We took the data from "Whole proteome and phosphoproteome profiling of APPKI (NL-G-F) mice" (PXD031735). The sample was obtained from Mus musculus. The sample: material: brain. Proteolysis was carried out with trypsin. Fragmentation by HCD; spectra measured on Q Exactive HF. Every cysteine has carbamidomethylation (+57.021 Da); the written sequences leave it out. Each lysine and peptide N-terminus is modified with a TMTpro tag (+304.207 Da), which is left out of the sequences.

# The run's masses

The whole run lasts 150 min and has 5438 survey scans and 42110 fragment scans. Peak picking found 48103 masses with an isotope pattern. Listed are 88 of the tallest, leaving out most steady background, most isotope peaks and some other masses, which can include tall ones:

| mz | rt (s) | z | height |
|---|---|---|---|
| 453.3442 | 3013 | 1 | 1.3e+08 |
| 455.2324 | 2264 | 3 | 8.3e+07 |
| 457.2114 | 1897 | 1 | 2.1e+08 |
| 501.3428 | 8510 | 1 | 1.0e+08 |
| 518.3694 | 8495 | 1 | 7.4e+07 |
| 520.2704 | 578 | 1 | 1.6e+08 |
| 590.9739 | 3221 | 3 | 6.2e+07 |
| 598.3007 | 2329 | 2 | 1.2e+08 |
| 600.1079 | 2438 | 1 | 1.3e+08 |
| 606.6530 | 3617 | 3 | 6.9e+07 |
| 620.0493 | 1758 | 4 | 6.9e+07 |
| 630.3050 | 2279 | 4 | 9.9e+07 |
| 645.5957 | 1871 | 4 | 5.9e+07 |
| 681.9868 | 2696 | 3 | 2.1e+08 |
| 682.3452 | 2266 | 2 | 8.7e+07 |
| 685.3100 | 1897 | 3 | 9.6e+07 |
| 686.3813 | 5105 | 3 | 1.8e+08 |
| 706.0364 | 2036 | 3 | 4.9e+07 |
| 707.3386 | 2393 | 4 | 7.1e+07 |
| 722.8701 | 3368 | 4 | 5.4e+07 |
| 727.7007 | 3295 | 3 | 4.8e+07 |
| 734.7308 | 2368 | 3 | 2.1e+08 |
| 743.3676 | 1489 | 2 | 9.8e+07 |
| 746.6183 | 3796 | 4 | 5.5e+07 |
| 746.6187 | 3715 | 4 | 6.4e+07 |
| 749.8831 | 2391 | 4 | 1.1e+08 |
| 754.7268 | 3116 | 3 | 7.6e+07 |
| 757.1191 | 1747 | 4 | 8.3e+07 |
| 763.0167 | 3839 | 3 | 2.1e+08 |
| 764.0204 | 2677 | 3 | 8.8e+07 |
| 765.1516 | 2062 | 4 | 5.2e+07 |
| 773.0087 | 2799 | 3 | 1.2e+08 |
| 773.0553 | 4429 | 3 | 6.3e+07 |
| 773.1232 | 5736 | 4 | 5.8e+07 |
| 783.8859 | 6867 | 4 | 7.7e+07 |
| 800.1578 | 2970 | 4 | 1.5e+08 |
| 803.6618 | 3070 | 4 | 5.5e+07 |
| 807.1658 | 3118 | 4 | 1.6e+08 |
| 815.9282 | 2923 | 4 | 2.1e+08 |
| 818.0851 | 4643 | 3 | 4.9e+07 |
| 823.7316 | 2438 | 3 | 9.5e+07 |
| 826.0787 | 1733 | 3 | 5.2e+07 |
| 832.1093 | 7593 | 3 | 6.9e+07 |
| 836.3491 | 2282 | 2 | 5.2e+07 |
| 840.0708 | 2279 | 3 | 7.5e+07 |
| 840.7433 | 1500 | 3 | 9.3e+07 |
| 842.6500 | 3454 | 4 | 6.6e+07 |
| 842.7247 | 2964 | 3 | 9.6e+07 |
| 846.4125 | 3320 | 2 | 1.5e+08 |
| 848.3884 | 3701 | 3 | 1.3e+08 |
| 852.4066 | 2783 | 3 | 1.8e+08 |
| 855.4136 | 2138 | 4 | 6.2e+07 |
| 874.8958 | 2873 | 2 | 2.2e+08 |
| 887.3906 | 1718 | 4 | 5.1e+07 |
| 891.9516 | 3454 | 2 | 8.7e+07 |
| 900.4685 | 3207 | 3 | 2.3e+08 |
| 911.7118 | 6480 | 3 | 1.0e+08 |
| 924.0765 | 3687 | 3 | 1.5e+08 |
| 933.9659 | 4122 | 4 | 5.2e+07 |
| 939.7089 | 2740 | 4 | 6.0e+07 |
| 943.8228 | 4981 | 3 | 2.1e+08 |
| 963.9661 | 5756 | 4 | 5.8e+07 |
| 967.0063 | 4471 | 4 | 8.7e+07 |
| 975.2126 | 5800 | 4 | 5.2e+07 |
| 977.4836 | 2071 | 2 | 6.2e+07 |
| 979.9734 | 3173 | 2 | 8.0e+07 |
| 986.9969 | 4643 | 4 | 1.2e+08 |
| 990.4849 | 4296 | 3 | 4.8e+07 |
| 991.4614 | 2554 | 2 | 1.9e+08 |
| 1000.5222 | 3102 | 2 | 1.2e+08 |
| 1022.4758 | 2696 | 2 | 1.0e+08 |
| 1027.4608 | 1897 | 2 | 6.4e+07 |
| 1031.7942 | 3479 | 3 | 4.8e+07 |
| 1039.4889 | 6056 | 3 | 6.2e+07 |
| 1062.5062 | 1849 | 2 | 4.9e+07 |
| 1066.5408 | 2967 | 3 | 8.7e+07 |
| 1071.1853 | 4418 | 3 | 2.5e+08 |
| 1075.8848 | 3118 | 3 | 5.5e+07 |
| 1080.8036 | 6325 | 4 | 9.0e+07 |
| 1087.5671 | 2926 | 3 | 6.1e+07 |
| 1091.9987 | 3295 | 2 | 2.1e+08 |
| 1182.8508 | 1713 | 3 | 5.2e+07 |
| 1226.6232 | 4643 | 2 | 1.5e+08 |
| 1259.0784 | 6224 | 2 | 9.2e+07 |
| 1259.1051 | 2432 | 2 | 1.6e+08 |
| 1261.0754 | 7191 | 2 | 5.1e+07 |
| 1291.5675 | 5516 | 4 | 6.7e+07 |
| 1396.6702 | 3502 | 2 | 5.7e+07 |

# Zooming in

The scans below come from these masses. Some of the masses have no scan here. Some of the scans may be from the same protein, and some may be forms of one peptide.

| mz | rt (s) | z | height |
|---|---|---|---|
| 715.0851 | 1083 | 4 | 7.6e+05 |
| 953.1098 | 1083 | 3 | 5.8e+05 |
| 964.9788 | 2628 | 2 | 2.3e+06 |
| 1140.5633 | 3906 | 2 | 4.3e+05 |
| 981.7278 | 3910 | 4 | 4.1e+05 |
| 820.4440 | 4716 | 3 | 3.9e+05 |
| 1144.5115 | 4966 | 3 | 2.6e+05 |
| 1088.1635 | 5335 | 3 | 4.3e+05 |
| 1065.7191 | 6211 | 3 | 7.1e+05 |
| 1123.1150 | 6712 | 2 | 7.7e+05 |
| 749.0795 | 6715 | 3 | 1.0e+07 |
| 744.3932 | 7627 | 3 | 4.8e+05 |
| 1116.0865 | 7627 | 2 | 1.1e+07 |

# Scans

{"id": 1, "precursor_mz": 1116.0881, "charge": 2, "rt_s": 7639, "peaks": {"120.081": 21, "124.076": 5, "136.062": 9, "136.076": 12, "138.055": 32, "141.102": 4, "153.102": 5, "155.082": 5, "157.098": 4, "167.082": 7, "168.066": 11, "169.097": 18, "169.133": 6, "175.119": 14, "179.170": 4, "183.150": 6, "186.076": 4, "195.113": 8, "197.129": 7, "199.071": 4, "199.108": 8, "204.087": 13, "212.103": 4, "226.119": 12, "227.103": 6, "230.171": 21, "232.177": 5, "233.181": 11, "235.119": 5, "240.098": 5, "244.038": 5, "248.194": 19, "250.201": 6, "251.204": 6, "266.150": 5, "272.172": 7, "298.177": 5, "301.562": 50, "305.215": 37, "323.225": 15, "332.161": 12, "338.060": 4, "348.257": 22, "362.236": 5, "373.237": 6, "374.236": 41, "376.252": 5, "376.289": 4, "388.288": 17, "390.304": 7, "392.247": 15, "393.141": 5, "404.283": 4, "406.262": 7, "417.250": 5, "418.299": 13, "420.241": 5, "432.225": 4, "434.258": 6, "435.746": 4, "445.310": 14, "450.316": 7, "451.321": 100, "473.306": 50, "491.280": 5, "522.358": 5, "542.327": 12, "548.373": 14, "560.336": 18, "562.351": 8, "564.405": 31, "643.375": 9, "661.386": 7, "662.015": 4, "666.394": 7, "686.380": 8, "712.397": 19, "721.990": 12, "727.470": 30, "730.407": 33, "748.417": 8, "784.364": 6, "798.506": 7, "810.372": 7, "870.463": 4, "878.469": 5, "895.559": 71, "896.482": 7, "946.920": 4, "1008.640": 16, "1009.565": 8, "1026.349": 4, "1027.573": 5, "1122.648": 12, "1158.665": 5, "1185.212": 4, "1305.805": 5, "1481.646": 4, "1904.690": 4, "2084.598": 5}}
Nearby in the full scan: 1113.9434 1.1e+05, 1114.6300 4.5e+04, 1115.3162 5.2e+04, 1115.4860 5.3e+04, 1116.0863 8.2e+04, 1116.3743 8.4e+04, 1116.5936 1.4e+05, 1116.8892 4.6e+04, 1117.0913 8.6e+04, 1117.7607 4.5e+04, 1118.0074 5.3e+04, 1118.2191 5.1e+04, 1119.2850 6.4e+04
Peak identities:
451.321,y1 +K
564.405,y2 +L
727.470,y3 +Y
798.506,y4 +A
895.559,y5 +P
1008.640,y6 +L
1305.805,y9 +PSI
473.306,b2-98
560.336,b3-98
661.386,b4-98
298.177,internal-PSI
332.161,internal-PAY
136.076,imm Y
305.215,whole tag
Best candidate: S[Phospho]VSTS[Phospho]PSILPAYLK 0.35 / SVS[Phospho]TS[Phospho]PSILPAYLK 0.30 / S[Phospho]VSTSPS[Phospho]ILPAYLK 0.15 / SVS[Phospho]TSPS[Phospho]ILPAYLK 0.05
The site of the modification is ambiguous.
From: G protein-regulated inducer of neurite outgrowth 3 (Gprin3, Q8BWS5)

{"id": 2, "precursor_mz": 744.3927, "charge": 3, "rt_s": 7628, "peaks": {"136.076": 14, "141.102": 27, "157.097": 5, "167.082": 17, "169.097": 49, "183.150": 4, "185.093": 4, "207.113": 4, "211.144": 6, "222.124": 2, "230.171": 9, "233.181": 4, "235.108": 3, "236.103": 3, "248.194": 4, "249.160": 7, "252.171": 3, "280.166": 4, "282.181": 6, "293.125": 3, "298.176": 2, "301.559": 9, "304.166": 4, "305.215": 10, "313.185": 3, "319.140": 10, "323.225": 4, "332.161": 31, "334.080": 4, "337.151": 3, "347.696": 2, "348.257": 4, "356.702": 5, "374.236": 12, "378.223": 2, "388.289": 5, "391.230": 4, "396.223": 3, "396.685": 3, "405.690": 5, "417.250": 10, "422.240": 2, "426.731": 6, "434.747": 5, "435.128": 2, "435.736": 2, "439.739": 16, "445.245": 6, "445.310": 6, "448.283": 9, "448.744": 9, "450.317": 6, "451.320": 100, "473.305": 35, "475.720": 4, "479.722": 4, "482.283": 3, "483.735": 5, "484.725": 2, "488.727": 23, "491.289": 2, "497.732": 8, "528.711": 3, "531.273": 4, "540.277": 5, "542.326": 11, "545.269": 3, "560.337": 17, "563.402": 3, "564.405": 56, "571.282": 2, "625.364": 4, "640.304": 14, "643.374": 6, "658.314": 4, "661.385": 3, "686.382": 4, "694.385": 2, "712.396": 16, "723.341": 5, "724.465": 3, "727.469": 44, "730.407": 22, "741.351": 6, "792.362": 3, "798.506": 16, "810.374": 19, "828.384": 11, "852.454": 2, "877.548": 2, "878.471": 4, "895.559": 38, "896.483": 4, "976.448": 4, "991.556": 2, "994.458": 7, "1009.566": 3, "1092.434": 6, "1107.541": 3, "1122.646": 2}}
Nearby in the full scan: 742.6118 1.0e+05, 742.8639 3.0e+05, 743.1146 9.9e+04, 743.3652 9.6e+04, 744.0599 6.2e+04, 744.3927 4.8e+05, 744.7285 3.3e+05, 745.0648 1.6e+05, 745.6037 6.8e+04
Peak identities:
451.320,y1 +K
564.405,y2 +L
727.469,y3 +Y
798.506,y4 +A
895.559,y5 +P
448.283,y5^2
571.282,b2 +S[Phospho]V
658.314,b3 +S
473.305,b2-98
560.337,b3-98
640.304,b3-18
661.385,b4-98
741.351,b4-18
828.384,b5-98
1092.434,b7-18
141.102,internal-PA-28
157.097,internal-PS-28
167.082,internal-PS-18
169.097,internal-PA
183.150,internal-LP-28
185.093,internal-PS
207.113,internal-AY-28
211.144,internal-LP
235.108,internal-AY
280.166,internal-PSI-18
282.181,internal-LPA
298.176,internal-PSI
332.161,internal-PAY
445.245,internal-LPAY
136.076,imm Y
305.215,whole tag
Best candidate: S[Phospho]VSTS[Phospho]PSILPAYLK 0.95
From: G protein-regulated inducer of neurite outgrowth 3 (Gprin3, Q8BWS5)

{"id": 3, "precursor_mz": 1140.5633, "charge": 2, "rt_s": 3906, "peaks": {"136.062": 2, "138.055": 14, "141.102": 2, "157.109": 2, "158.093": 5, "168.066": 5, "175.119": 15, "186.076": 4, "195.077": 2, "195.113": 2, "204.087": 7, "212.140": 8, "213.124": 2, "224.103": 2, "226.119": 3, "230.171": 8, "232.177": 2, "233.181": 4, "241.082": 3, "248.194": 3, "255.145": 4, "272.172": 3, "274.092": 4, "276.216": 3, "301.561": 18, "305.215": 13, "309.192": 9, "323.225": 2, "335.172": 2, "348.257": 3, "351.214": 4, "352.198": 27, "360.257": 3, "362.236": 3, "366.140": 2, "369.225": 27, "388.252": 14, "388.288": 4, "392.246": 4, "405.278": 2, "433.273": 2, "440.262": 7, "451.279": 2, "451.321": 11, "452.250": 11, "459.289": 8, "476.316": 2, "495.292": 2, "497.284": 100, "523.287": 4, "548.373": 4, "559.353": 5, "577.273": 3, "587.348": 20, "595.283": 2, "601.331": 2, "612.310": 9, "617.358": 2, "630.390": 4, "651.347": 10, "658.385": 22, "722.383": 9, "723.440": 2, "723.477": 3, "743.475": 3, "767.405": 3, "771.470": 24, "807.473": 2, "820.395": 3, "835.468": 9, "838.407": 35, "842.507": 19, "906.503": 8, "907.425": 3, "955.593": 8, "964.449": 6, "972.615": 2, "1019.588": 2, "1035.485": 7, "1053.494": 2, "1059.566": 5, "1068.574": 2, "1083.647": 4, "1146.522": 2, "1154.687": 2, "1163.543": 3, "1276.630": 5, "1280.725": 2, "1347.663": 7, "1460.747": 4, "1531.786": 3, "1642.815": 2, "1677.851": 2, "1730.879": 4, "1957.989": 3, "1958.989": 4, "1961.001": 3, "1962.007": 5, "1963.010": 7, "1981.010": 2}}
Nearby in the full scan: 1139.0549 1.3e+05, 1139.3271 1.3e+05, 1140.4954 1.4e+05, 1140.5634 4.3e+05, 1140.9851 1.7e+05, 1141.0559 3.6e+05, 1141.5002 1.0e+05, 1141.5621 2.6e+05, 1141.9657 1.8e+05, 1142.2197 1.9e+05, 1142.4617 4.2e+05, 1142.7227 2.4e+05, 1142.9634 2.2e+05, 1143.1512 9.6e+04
Peak identities:
175.119,y1 +R
272.172,y2 +P
369.225,y3 +P
440.262,y4 +A
497.284,y5 +G
612.310,y6 +D
838.407,y8 +PE
452.250,b1 +M[Oxidation]
523.287,b2 +A
651.347,b3 +Q
722.383,b4 +A
835.468,b5 +L
906.503,b6 +A
1019.588,b7 +L
157.109,y1-18
158.093,y1-17
255.145,y2-17
351.214,y3-18
352.198,y3-17
595.283,y6-17
820.395,y8-18
907.425,y9-98
964.449,y10-98
1035.485,y11-98
1163.543,y12-98
1276.630,y13-98
1347.663,y14-98
1460.747,y15-98
1531.786,y16-98
1730.879,y18-98
459.289,b2-64
587.348,b3-64
658.385,b4-64
771.470,b5-64
842.507,b6-64
955.593,b7-64
1083.647,b8-64
1154.687,b9-64
495.292,a2
807.473,a5
195.113,internal-PP
226.119,internal-GAP
305.215,whole tag
Best candidate: M[Oxidation]AQALALQAGS[Phospho]PEDGAPPR 0.90
From: Liprin-alpha-3 (Ppfia3, P60469)

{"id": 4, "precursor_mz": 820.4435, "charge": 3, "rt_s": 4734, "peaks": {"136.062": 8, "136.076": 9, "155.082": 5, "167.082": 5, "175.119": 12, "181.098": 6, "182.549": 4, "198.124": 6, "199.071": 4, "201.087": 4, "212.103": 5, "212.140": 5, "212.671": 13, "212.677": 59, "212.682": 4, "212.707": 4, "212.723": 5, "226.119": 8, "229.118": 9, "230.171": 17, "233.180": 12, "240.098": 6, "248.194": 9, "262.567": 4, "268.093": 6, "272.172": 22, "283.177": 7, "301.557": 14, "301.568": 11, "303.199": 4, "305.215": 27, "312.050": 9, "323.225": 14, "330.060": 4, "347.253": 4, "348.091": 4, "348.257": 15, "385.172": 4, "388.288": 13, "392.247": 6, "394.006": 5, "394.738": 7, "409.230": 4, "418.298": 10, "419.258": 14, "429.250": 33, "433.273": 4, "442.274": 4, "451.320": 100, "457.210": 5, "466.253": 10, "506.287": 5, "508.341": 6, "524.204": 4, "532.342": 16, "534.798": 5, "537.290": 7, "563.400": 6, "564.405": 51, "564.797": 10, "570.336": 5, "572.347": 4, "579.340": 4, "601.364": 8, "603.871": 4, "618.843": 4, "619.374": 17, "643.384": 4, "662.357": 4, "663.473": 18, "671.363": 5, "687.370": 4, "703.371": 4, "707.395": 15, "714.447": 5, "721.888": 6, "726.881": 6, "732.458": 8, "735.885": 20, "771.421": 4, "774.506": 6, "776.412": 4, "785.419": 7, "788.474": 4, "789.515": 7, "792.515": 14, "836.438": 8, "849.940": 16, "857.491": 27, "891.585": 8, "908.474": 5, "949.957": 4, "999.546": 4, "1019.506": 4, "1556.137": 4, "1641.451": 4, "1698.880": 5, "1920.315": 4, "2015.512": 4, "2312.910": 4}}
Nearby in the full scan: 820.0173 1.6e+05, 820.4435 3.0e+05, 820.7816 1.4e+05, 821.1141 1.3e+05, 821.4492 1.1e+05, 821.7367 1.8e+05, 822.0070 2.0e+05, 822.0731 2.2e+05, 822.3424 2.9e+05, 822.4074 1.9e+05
Peak identities:
451.320,y1 +K
564.405,y2 +L
663.473,y3 +V
792.515,y4 +E
891.585,y5 +V
836.438,y13^2
788.474,b4
394.738,b4^2
774.506,y4-18
572.347,b2-17
643.384,b3-17
857.491,b5-98
429.250,b5-98^2
506.287,b7-98^2
534.798,b8-98^2
671.363,b11-98^2
735.885,b12-98^2
785.419,b13-98^2
1698.880,b14-98
849.940,b14-98^2
212.103,internal-PGG
305.215,whole tag
Best candidate: RQAQS[Phospho]PGGVSSEVEVLK 0.99
From: Liprin-alpha-3 (Ppfia3, P60469)

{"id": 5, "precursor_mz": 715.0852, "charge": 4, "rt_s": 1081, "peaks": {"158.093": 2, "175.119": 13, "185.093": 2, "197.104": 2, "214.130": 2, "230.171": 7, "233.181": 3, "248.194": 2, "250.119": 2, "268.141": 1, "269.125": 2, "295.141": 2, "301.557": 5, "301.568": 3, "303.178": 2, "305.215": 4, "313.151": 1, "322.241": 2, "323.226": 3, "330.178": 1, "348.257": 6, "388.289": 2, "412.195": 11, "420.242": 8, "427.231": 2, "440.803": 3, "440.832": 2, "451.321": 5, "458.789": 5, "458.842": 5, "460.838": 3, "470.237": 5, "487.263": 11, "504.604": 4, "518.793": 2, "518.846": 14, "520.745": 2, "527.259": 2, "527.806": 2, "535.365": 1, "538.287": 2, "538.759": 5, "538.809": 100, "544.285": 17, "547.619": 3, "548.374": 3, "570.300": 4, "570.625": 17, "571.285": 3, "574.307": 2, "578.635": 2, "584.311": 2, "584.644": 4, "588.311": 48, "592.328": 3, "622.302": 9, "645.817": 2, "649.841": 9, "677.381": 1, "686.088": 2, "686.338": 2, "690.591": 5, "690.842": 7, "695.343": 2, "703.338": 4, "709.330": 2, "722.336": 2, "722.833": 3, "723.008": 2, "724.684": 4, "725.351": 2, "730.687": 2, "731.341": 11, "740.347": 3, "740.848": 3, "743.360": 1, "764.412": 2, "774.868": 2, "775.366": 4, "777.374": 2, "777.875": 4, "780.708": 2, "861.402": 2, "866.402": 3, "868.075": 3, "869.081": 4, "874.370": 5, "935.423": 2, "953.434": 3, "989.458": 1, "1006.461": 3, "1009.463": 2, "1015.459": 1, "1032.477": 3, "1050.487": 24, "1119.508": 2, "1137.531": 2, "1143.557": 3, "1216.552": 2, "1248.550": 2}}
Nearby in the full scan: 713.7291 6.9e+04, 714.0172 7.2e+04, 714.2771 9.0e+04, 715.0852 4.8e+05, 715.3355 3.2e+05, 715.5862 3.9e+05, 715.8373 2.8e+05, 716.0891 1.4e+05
Peak identities:
175.119,y1 +R
303.178,y2 +Q
487.263,y4 +PS
588.311,y5 +T
703.338,y6 +D
866.402,y7 +Y
953.434,y8 +S
1050.487,y9 +P
420.242,b1 +D
622.302,b3 +SD
527.806,b4^2 +K
592.328,b5^2 +E
649.841,b6^2 +D
504.604,b8^3 +GR
547.619,b9^3 +E
158.093,y1-17
470.237,y4-17
570.300,y5-18
571.285,y5-17
935.423,y8-18
1032.477,y9-18
1119.508,y10-98
1248.550,y11-98
731.341,y13-98^2
690.591,precursor-98^4
295.141,internal-PSQ-18
313.151,internal-PSQ
677.381,internal-DKE
764.412,internal-SDKE
305.215,whole tag
690.842,precursor-98^4 iso1
Best candidate: DSDKEDGRES[Phospho]PSYDTPSQR 0.99
From: Sodium bicarbonate cotransporter 3 (Slc4a7, Q8BTY2)

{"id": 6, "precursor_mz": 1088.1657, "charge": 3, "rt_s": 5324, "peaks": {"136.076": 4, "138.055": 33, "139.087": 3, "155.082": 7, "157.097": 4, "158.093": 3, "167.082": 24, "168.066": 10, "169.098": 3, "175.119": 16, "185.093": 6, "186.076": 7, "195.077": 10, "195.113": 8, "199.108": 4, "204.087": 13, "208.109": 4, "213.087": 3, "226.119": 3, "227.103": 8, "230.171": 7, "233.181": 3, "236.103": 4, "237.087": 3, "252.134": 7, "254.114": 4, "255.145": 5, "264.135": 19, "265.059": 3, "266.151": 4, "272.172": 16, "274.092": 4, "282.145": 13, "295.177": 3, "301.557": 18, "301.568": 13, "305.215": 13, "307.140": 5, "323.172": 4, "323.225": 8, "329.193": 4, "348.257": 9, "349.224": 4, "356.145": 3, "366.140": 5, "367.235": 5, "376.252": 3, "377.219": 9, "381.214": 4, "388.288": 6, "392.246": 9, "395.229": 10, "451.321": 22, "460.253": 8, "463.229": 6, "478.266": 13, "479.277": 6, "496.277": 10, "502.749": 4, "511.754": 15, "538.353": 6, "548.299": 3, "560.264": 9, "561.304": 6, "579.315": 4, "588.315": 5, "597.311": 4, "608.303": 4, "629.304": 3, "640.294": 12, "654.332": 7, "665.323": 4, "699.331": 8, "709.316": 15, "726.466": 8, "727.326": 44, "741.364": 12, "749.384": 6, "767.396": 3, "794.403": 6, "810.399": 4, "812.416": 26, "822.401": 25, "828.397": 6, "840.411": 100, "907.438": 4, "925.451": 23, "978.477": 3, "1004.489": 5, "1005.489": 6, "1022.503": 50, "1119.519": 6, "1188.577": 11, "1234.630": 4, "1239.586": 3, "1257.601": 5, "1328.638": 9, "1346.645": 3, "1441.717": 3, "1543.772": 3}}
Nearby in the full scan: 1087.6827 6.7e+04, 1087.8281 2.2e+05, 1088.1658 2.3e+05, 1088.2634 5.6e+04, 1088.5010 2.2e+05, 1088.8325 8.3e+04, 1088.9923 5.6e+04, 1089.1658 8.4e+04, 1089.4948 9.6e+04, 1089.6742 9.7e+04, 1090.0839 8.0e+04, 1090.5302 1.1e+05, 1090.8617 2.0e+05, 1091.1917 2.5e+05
Peak identities:
175.119,y1 +R
272.172,y2 +P
460.253,y4 +ST
597.311,y5 +H
654.332,y6 +G
741.364,y7 +S
828.397,y8 +S
925.451,y9 +P
463.229,y9^2
1022.503,y10 +P
511.754,y10^2
392.246,b1 +S
479.277,b2 +S
158.093,y1-17
255.145,y2-17
907.438,y9-18
1004.489,y10-18
502.749,y10-18^2
1188.577,y12-98
264.135,internal-PPS-18
282.145,internal-PPS
395.229,internal-SLPP
496.277,internal-PPSLT
305.215,whole tag
1005.489,y10-18 iso1
Best candidate: SSCSLPPSLTTSTLAS[Phospho]PS[Phospho]PPSSGHSTPR via the M+2 peak 0.30 / SSCSLPPS[Phospho]LTTSTLASPS[Phospho]PPSSGHSTPR via the M+2 peak 0.20 / SSCSLPPSLTTS[Phospho]TLASPS[Phospho]PPSSGHSTPR via the M+2 peak 0.10 / SSCSLPPSLT[Phospho]TSTLASPS[Phospho]PPSSGHSTPR via the M+2 peak 0.10
The site of the modification is ambiguous.
From: Liprin-alpha-3 (Ppfia3, P60469), if the peptide is right

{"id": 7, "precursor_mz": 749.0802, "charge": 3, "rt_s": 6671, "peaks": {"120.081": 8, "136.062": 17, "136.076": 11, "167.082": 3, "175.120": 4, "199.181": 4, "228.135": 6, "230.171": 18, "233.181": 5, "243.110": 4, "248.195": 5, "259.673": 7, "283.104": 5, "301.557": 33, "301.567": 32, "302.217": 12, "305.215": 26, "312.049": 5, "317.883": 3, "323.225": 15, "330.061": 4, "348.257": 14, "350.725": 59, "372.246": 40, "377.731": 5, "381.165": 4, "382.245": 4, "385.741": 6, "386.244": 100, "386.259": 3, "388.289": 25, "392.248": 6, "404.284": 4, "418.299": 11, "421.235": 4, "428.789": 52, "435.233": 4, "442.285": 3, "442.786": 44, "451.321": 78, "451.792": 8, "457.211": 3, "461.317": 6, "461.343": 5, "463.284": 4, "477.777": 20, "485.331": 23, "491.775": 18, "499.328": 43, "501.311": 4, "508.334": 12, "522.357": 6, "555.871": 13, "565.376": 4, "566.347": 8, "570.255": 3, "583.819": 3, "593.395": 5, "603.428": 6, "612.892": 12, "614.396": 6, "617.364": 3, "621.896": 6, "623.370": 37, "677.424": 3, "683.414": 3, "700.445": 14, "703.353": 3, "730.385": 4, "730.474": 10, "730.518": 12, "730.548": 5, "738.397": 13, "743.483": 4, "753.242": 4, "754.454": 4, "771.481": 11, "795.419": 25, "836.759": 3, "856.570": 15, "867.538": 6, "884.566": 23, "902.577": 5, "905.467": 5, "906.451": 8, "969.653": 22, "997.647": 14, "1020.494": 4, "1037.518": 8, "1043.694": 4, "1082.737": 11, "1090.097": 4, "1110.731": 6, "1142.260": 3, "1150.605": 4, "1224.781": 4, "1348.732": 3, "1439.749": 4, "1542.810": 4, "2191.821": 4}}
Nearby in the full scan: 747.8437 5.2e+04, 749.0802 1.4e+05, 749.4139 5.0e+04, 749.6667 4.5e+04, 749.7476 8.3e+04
Peak identities:
451.321,y1 +K
566.347,y2 +D
623.370,y3 +G
461.317,b1 +R
259.673,b2^2 +G
435.233,b5^2 +IS[Phospho]A
491.775,b6^2 +L
905.467,y6-17
501.311,b2-17
614.396,b3-17
700.445,b4-98
350.725,b4-98^2
771.481,b5-98
386.244,b5-98^2
884.566,b6-98
442.786,b6-98^2
997.647,b7-98
499.328,b7-98^2
1110.731,b8-98
555.871,b8-98^2
1224.781,b9-98
612.892,b9-98^2
603.428,a3
228.135,internal-LN
243.110,internal-NQ
305.215,whole tag
Best candidate: RGIS[Phospho]ALLLNQGNGDK via the M+1 peak 0.90
From: Sodium/calcium exchanger 2 (Slc8a2, Q8K596)

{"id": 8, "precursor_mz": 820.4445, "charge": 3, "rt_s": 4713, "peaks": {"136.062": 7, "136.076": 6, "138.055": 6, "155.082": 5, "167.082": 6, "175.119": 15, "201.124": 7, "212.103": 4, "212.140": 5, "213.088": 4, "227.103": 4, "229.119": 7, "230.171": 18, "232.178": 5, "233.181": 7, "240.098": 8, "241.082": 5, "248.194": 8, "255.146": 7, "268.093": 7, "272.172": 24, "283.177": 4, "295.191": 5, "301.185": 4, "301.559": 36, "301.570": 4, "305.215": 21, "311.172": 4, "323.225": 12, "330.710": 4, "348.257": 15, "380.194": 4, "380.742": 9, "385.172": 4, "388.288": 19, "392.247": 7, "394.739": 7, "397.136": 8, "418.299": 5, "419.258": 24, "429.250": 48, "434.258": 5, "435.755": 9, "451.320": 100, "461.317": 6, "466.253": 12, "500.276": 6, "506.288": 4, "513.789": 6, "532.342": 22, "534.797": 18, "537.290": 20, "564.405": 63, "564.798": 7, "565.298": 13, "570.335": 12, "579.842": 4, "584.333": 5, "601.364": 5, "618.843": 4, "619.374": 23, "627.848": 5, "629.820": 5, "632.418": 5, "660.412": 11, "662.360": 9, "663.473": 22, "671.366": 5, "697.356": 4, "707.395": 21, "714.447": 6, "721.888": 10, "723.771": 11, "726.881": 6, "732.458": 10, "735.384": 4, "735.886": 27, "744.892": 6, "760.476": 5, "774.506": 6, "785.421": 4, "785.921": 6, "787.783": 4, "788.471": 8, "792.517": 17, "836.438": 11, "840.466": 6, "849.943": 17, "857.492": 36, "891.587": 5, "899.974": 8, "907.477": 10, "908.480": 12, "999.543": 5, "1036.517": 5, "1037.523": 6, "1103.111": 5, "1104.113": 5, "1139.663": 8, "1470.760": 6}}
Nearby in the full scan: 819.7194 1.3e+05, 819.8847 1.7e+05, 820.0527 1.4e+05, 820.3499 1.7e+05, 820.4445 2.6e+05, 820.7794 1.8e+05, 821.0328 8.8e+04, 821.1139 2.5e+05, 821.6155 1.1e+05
Same precursor as scan 4 and at about the same time. Shared peaks include scan 4's b4, b4^2, y1, y2, y3, y4, y5 and y13^2.
Peak identities:
451.320,y1 +K
564.405,y2 +L
663.473,y3 +V
792.517,y4 +E
891.587,y5 +V
836.438,y13^2
461.317,b1 +R
295.191,b2^2 +Q
660.412,b3 +A
330.710,b3^2
788.471,b4 +Q
394.739,b4^2
774.506,y4-18
857.492,b5-98
429.250,b5-98^2
506.288,b7-98^2
534.797,b8-98^2
584.333,b9-98^2
627.848,b10-98^2
671.366,b11-98^2
1470.760,b12-98
735.886,b12-98^2
785.421,b13-98^2
849.943,b14-98^2
632.418,a3
760.476,a4
787.783,precursor-98^3
155.082,internal-PG
201.124,internal-EV-28
212.103,internal-PGG
229.119,internal-EV
311.172,internal-PGGV
305.215,whole tag
785.921,b13-98^2 iso1
Best candidate: RQAQS[Phospho]PGGVSSEVEVLK 0.99
From: Liprin-alpha-3 (Ppfia3, P60469)

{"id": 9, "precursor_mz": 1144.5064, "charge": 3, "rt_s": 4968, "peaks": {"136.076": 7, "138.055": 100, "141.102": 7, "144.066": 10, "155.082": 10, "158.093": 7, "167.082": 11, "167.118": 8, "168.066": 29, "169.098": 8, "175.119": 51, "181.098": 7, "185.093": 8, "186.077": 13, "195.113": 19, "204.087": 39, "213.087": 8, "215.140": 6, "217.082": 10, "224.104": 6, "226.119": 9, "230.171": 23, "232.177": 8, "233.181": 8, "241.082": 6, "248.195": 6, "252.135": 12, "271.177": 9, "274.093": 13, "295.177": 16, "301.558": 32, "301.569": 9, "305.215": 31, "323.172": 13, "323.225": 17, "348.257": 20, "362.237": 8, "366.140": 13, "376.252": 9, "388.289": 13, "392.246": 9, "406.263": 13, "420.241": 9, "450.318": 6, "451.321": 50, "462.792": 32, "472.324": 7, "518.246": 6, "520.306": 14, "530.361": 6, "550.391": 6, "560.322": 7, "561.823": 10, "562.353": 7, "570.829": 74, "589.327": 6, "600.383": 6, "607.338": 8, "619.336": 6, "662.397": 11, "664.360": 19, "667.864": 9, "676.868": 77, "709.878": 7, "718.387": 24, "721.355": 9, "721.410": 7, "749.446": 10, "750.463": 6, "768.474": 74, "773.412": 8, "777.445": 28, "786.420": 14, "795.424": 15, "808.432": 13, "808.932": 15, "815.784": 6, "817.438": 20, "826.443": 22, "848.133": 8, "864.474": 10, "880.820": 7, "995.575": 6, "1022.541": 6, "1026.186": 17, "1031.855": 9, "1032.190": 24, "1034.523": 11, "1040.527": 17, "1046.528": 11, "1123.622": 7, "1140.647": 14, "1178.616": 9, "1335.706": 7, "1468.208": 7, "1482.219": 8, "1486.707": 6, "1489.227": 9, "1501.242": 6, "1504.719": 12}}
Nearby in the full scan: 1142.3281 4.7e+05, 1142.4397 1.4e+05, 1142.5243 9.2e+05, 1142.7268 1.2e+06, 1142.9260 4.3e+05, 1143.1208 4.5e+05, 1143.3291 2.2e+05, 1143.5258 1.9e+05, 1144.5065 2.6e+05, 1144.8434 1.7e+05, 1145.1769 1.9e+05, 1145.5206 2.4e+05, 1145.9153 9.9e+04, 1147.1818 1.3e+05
Peak identities:
175.119,y1 +R
472.324,y4 +ALL
600.383,y5 +Q
768.474,y7 +PA
462.792,y8^2 +R
1140.647,y10 +SE
570.829,y10^2
676.868,y12^2 +PD
406.263,b1 +T
520.306,b2 +N
607.338,b3 +S
664.360,b4 +G
777.445,b5 +I
864.474,b6 +S
1022.541,b8 +SA
158.093,y1-17
271.177,y2-17
1123.622,y10-17
561.823,y10-18^2
619.336,y11-18^2
1335.706,y12-17
667.864,y12-18^2
718.387,y13-98^2
817.438,y15-98^2
589.327,b3-18
749.446,a5
305.215,whole tag
Best candidate: TNSGISSAS[Phospho]GGS[Phospho]TEPTT[Phospho]PDSERPAQALLR 0.20 / TNSGISSAS[Phospho]GGST[Phospho]EPTT[Phospho]PDSERPAQALLR 0.15 / TNSGISS[Phospho]ASGGS[Phospho]TEPTT[Phospho]PDSERPAQALLR 0.15 / TNSGISS[Phospho]AS[Phospho]GGSTEPTT[Phospho]PDSERPAQALLR 0.15
The site of the modification is ambiguous.
From: Ral GTPase-activating protein subunit beta (Ralgapb, Q8BQZ4), if the peptide is right

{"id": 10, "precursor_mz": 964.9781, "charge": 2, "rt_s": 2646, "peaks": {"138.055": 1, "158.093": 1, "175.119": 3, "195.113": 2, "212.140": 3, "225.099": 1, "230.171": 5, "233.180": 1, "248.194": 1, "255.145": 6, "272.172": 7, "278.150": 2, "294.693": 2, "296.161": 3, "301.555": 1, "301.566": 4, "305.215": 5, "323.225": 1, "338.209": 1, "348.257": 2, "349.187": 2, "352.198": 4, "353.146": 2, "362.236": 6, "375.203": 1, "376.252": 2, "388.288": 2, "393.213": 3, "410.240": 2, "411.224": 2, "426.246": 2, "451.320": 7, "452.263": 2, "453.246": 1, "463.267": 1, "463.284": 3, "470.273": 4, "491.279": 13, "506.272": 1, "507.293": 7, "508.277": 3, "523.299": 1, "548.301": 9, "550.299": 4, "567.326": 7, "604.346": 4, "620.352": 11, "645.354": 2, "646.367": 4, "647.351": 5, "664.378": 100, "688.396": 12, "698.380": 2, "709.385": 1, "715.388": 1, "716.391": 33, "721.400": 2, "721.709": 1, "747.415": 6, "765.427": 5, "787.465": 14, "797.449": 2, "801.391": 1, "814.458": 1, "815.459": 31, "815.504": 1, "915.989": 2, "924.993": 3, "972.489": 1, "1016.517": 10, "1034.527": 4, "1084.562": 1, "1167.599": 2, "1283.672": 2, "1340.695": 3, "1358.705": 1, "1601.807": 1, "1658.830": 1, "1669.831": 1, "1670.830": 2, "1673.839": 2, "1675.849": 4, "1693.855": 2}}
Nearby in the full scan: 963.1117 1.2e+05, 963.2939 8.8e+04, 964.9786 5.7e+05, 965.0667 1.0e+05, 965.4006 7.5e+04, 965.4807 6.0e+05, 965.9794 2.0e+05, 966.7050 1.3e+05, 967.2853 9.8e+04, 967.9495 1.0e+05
Peak identities:
175.119,y1 +R
272.172,y2 +P
470.273,y4 +PT
567.326,y5 +P
664.378,y6 +P
362.236,b1 +G
491.279,b2 +E
548.301,b3 +G
645.354,b4 +P
716.391,b5 +A
815.459,b6 +V
1084.562,b9 +PGD
158.093,y1-17
255.145,y2-17
452.263,y4-18
453.246,y4-17
550.299,y5-17
646.367,y6-18
647.351,y6-17
747.415,y7-98
1016.517,y10-98
1283.672,y13-98
1340.695,y14-98
698.380,b5-18
797.449,b6-18
1167.599,b10-98
463.284,a2
688.396,a5
787.465,a6
915.989,precursor-98^2
195.113,internal-PP
278.150,internal-PPT-18
296.161,internal-PPT
393.213,internal-PPPT
305.215,whole tag
Best candidate: GEGPAVPGDT[Phospho]PPPTPR 0.99
From: Liprin-alpha-3 (Ppfia3, P60469)

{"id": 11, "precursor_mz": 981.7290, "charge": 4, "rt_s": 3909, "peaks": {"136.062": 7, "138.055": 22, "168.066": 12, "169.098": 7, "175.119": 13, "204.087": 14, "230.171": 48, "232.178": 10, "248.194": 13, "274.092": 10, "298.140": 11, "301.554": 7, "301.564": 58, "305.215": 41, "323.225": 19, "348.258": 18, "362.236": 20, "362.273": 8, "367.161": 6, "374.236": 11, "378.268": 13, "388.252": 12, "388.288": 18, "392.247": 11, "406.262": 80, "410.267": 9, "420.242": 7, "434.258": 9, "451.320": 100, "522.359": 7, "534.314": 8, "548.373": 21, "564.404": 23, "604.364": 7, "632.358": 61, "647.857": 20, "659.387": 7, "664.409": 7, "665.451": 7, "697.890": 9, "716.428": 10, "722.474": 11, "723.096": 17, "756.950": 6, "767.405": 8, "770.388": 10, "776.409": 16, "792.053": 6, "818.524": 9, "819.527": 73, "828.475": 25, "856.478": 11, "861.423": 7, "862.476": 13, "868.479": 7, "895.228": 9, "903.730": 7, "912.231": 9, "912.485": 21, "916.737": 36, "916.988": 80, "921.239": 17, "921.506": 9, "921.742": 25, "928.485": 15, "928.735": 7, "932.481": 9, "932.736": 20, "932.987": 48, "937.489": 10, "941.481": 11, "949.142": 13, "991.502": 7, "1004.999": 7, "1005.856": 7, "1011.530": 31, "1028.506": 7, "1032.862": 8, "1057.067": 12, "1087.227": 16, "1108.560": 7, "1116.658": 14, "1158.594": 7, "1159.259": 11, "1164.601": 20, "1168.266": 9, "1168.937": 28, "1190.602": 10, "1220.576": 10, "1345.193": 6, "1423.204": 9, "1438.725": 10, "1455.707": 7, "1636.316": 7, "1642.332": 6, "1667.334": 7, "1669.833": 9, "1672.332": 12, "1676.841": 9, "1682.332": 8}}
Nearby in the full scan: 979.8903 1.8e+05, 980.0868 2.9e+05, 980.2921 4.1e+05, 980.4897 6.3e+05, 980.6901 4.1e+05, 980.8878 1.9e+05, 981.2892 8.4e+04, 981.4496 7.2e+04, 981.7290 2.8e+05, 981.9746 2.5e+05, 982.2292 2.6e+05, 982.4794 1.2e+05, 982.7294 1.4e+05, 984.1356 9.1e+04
Peak identities:
451.320,y1 +K
564.404,y2 +L
665.451,y3 +T
722.474,y4 +G
819.527,y5 +P
410.267,y5^2
1116.658,y8 +PAE
828.475,y14^2
406.262,b1 +T
632.358,b3 +PE
534.314,b7-98^2
378.268,a1
604.364,a3
298.140,internal-PAE
305.215,whole tag
Best candidate: TPEPLS[Phospho]RTGS[Phospho]QEGTSM[Oxidation]EGSRPAAPAEPGTLK 0.25 / TPEPLS[Phospho]RTGSQEGTS[Phospho]M[Oxidation]EGSRPAAPAEPGTLK 0.25 / TPEPLS[Phospho]RTGSQEGT[Phospho]SM[Oxidation]EGSRPAAPAEPGTLK 0.15 / TPEPLS[Phospho]RT[Phospho]GSQEGTSM[Oxidation]EGSRPAAPAEPGTLK 0.15
The site of the modification is ambiguous.
From: Protein HID1 (Hid1, Q8R1F6), if the peptide is right

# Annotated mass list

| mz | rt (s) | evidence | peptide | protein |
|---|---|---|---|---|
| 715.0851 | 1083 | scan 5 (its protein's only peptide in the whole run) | DSDKEDGRES[Phospho]PSYDTPSQR | Slc4a7 (rests on one peptide) |
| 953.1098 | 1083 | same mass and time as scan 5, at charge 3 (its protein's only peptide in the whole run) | DSDKEDGRES[Phospho]PSYDTPSQR | Slc4a7 (rests on one peptide) |
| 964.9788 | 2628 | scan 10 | GEGPAVPGDT[Phospho]PPPTPR | Ppfia3 |
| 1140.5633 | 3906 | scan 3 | M[Oxidation]AQALALQAGS[Phospho]PEDGAPPR | Ppfia3 |
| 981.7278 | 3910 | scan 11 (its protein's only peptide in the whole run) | TPEPLS[Phospho]RTGS[Phospho]QEGTSM[Oxidation]EGSRPAAPAEPGTLK (only a guess) | Hid1, if the peptide is right (rests on one peptide) |
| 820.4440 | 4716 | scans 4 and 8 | RQAQS[Phospho]PGGVSSEVEVLK | Ppfia3 |
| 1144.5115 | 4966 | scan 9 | TNSGISSAS[Phospho]GGS[Phospho]TEPTT[Phospho]PDSERPAQALLR (only a guess) | Ralgapb, if the peptide is right |
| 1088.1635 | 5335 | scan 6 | SSCSLPPSLTTSTLAS[Phospho]PS[Phospho]PPSSGHSTPR via the M+2 peak (only a guess) | Ppfia3, if the peptide is right |
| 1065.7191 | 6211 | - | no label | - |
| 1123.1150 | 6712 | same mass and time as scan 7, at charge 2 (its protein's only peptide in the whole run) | RGIS[Phospho]ALLLNQGNGDK via the M+1 peak | Slc8a2 (rests on one peptide) |
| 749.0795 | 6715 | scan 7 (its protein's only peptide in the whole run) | RGIS[Phospho]ALLLNQGNGDK via the M+1 peak | Slc8a2 (rests on one peptide) |
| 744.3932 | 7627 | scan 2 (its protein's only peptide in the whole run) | S[Phospho]VSTS[Phospho]PSILPAYLK | Gprin3 (rests on one peptide) |
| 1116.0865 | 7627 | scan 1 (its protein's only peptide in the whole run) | S[Phospho]VSTS[Phospho]PSILPAYLK (site uncertain) | Gprin3 (rests on one peptide) |

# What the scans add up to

- Scans 3, 4, 8 and 10: 3 peptides of Liprin-alpha-3 (Ppfia3, P60469). These scans cover residues 138-154, 705-720 and 727-745 of its 1194 residues. Scan 6 may belong here too.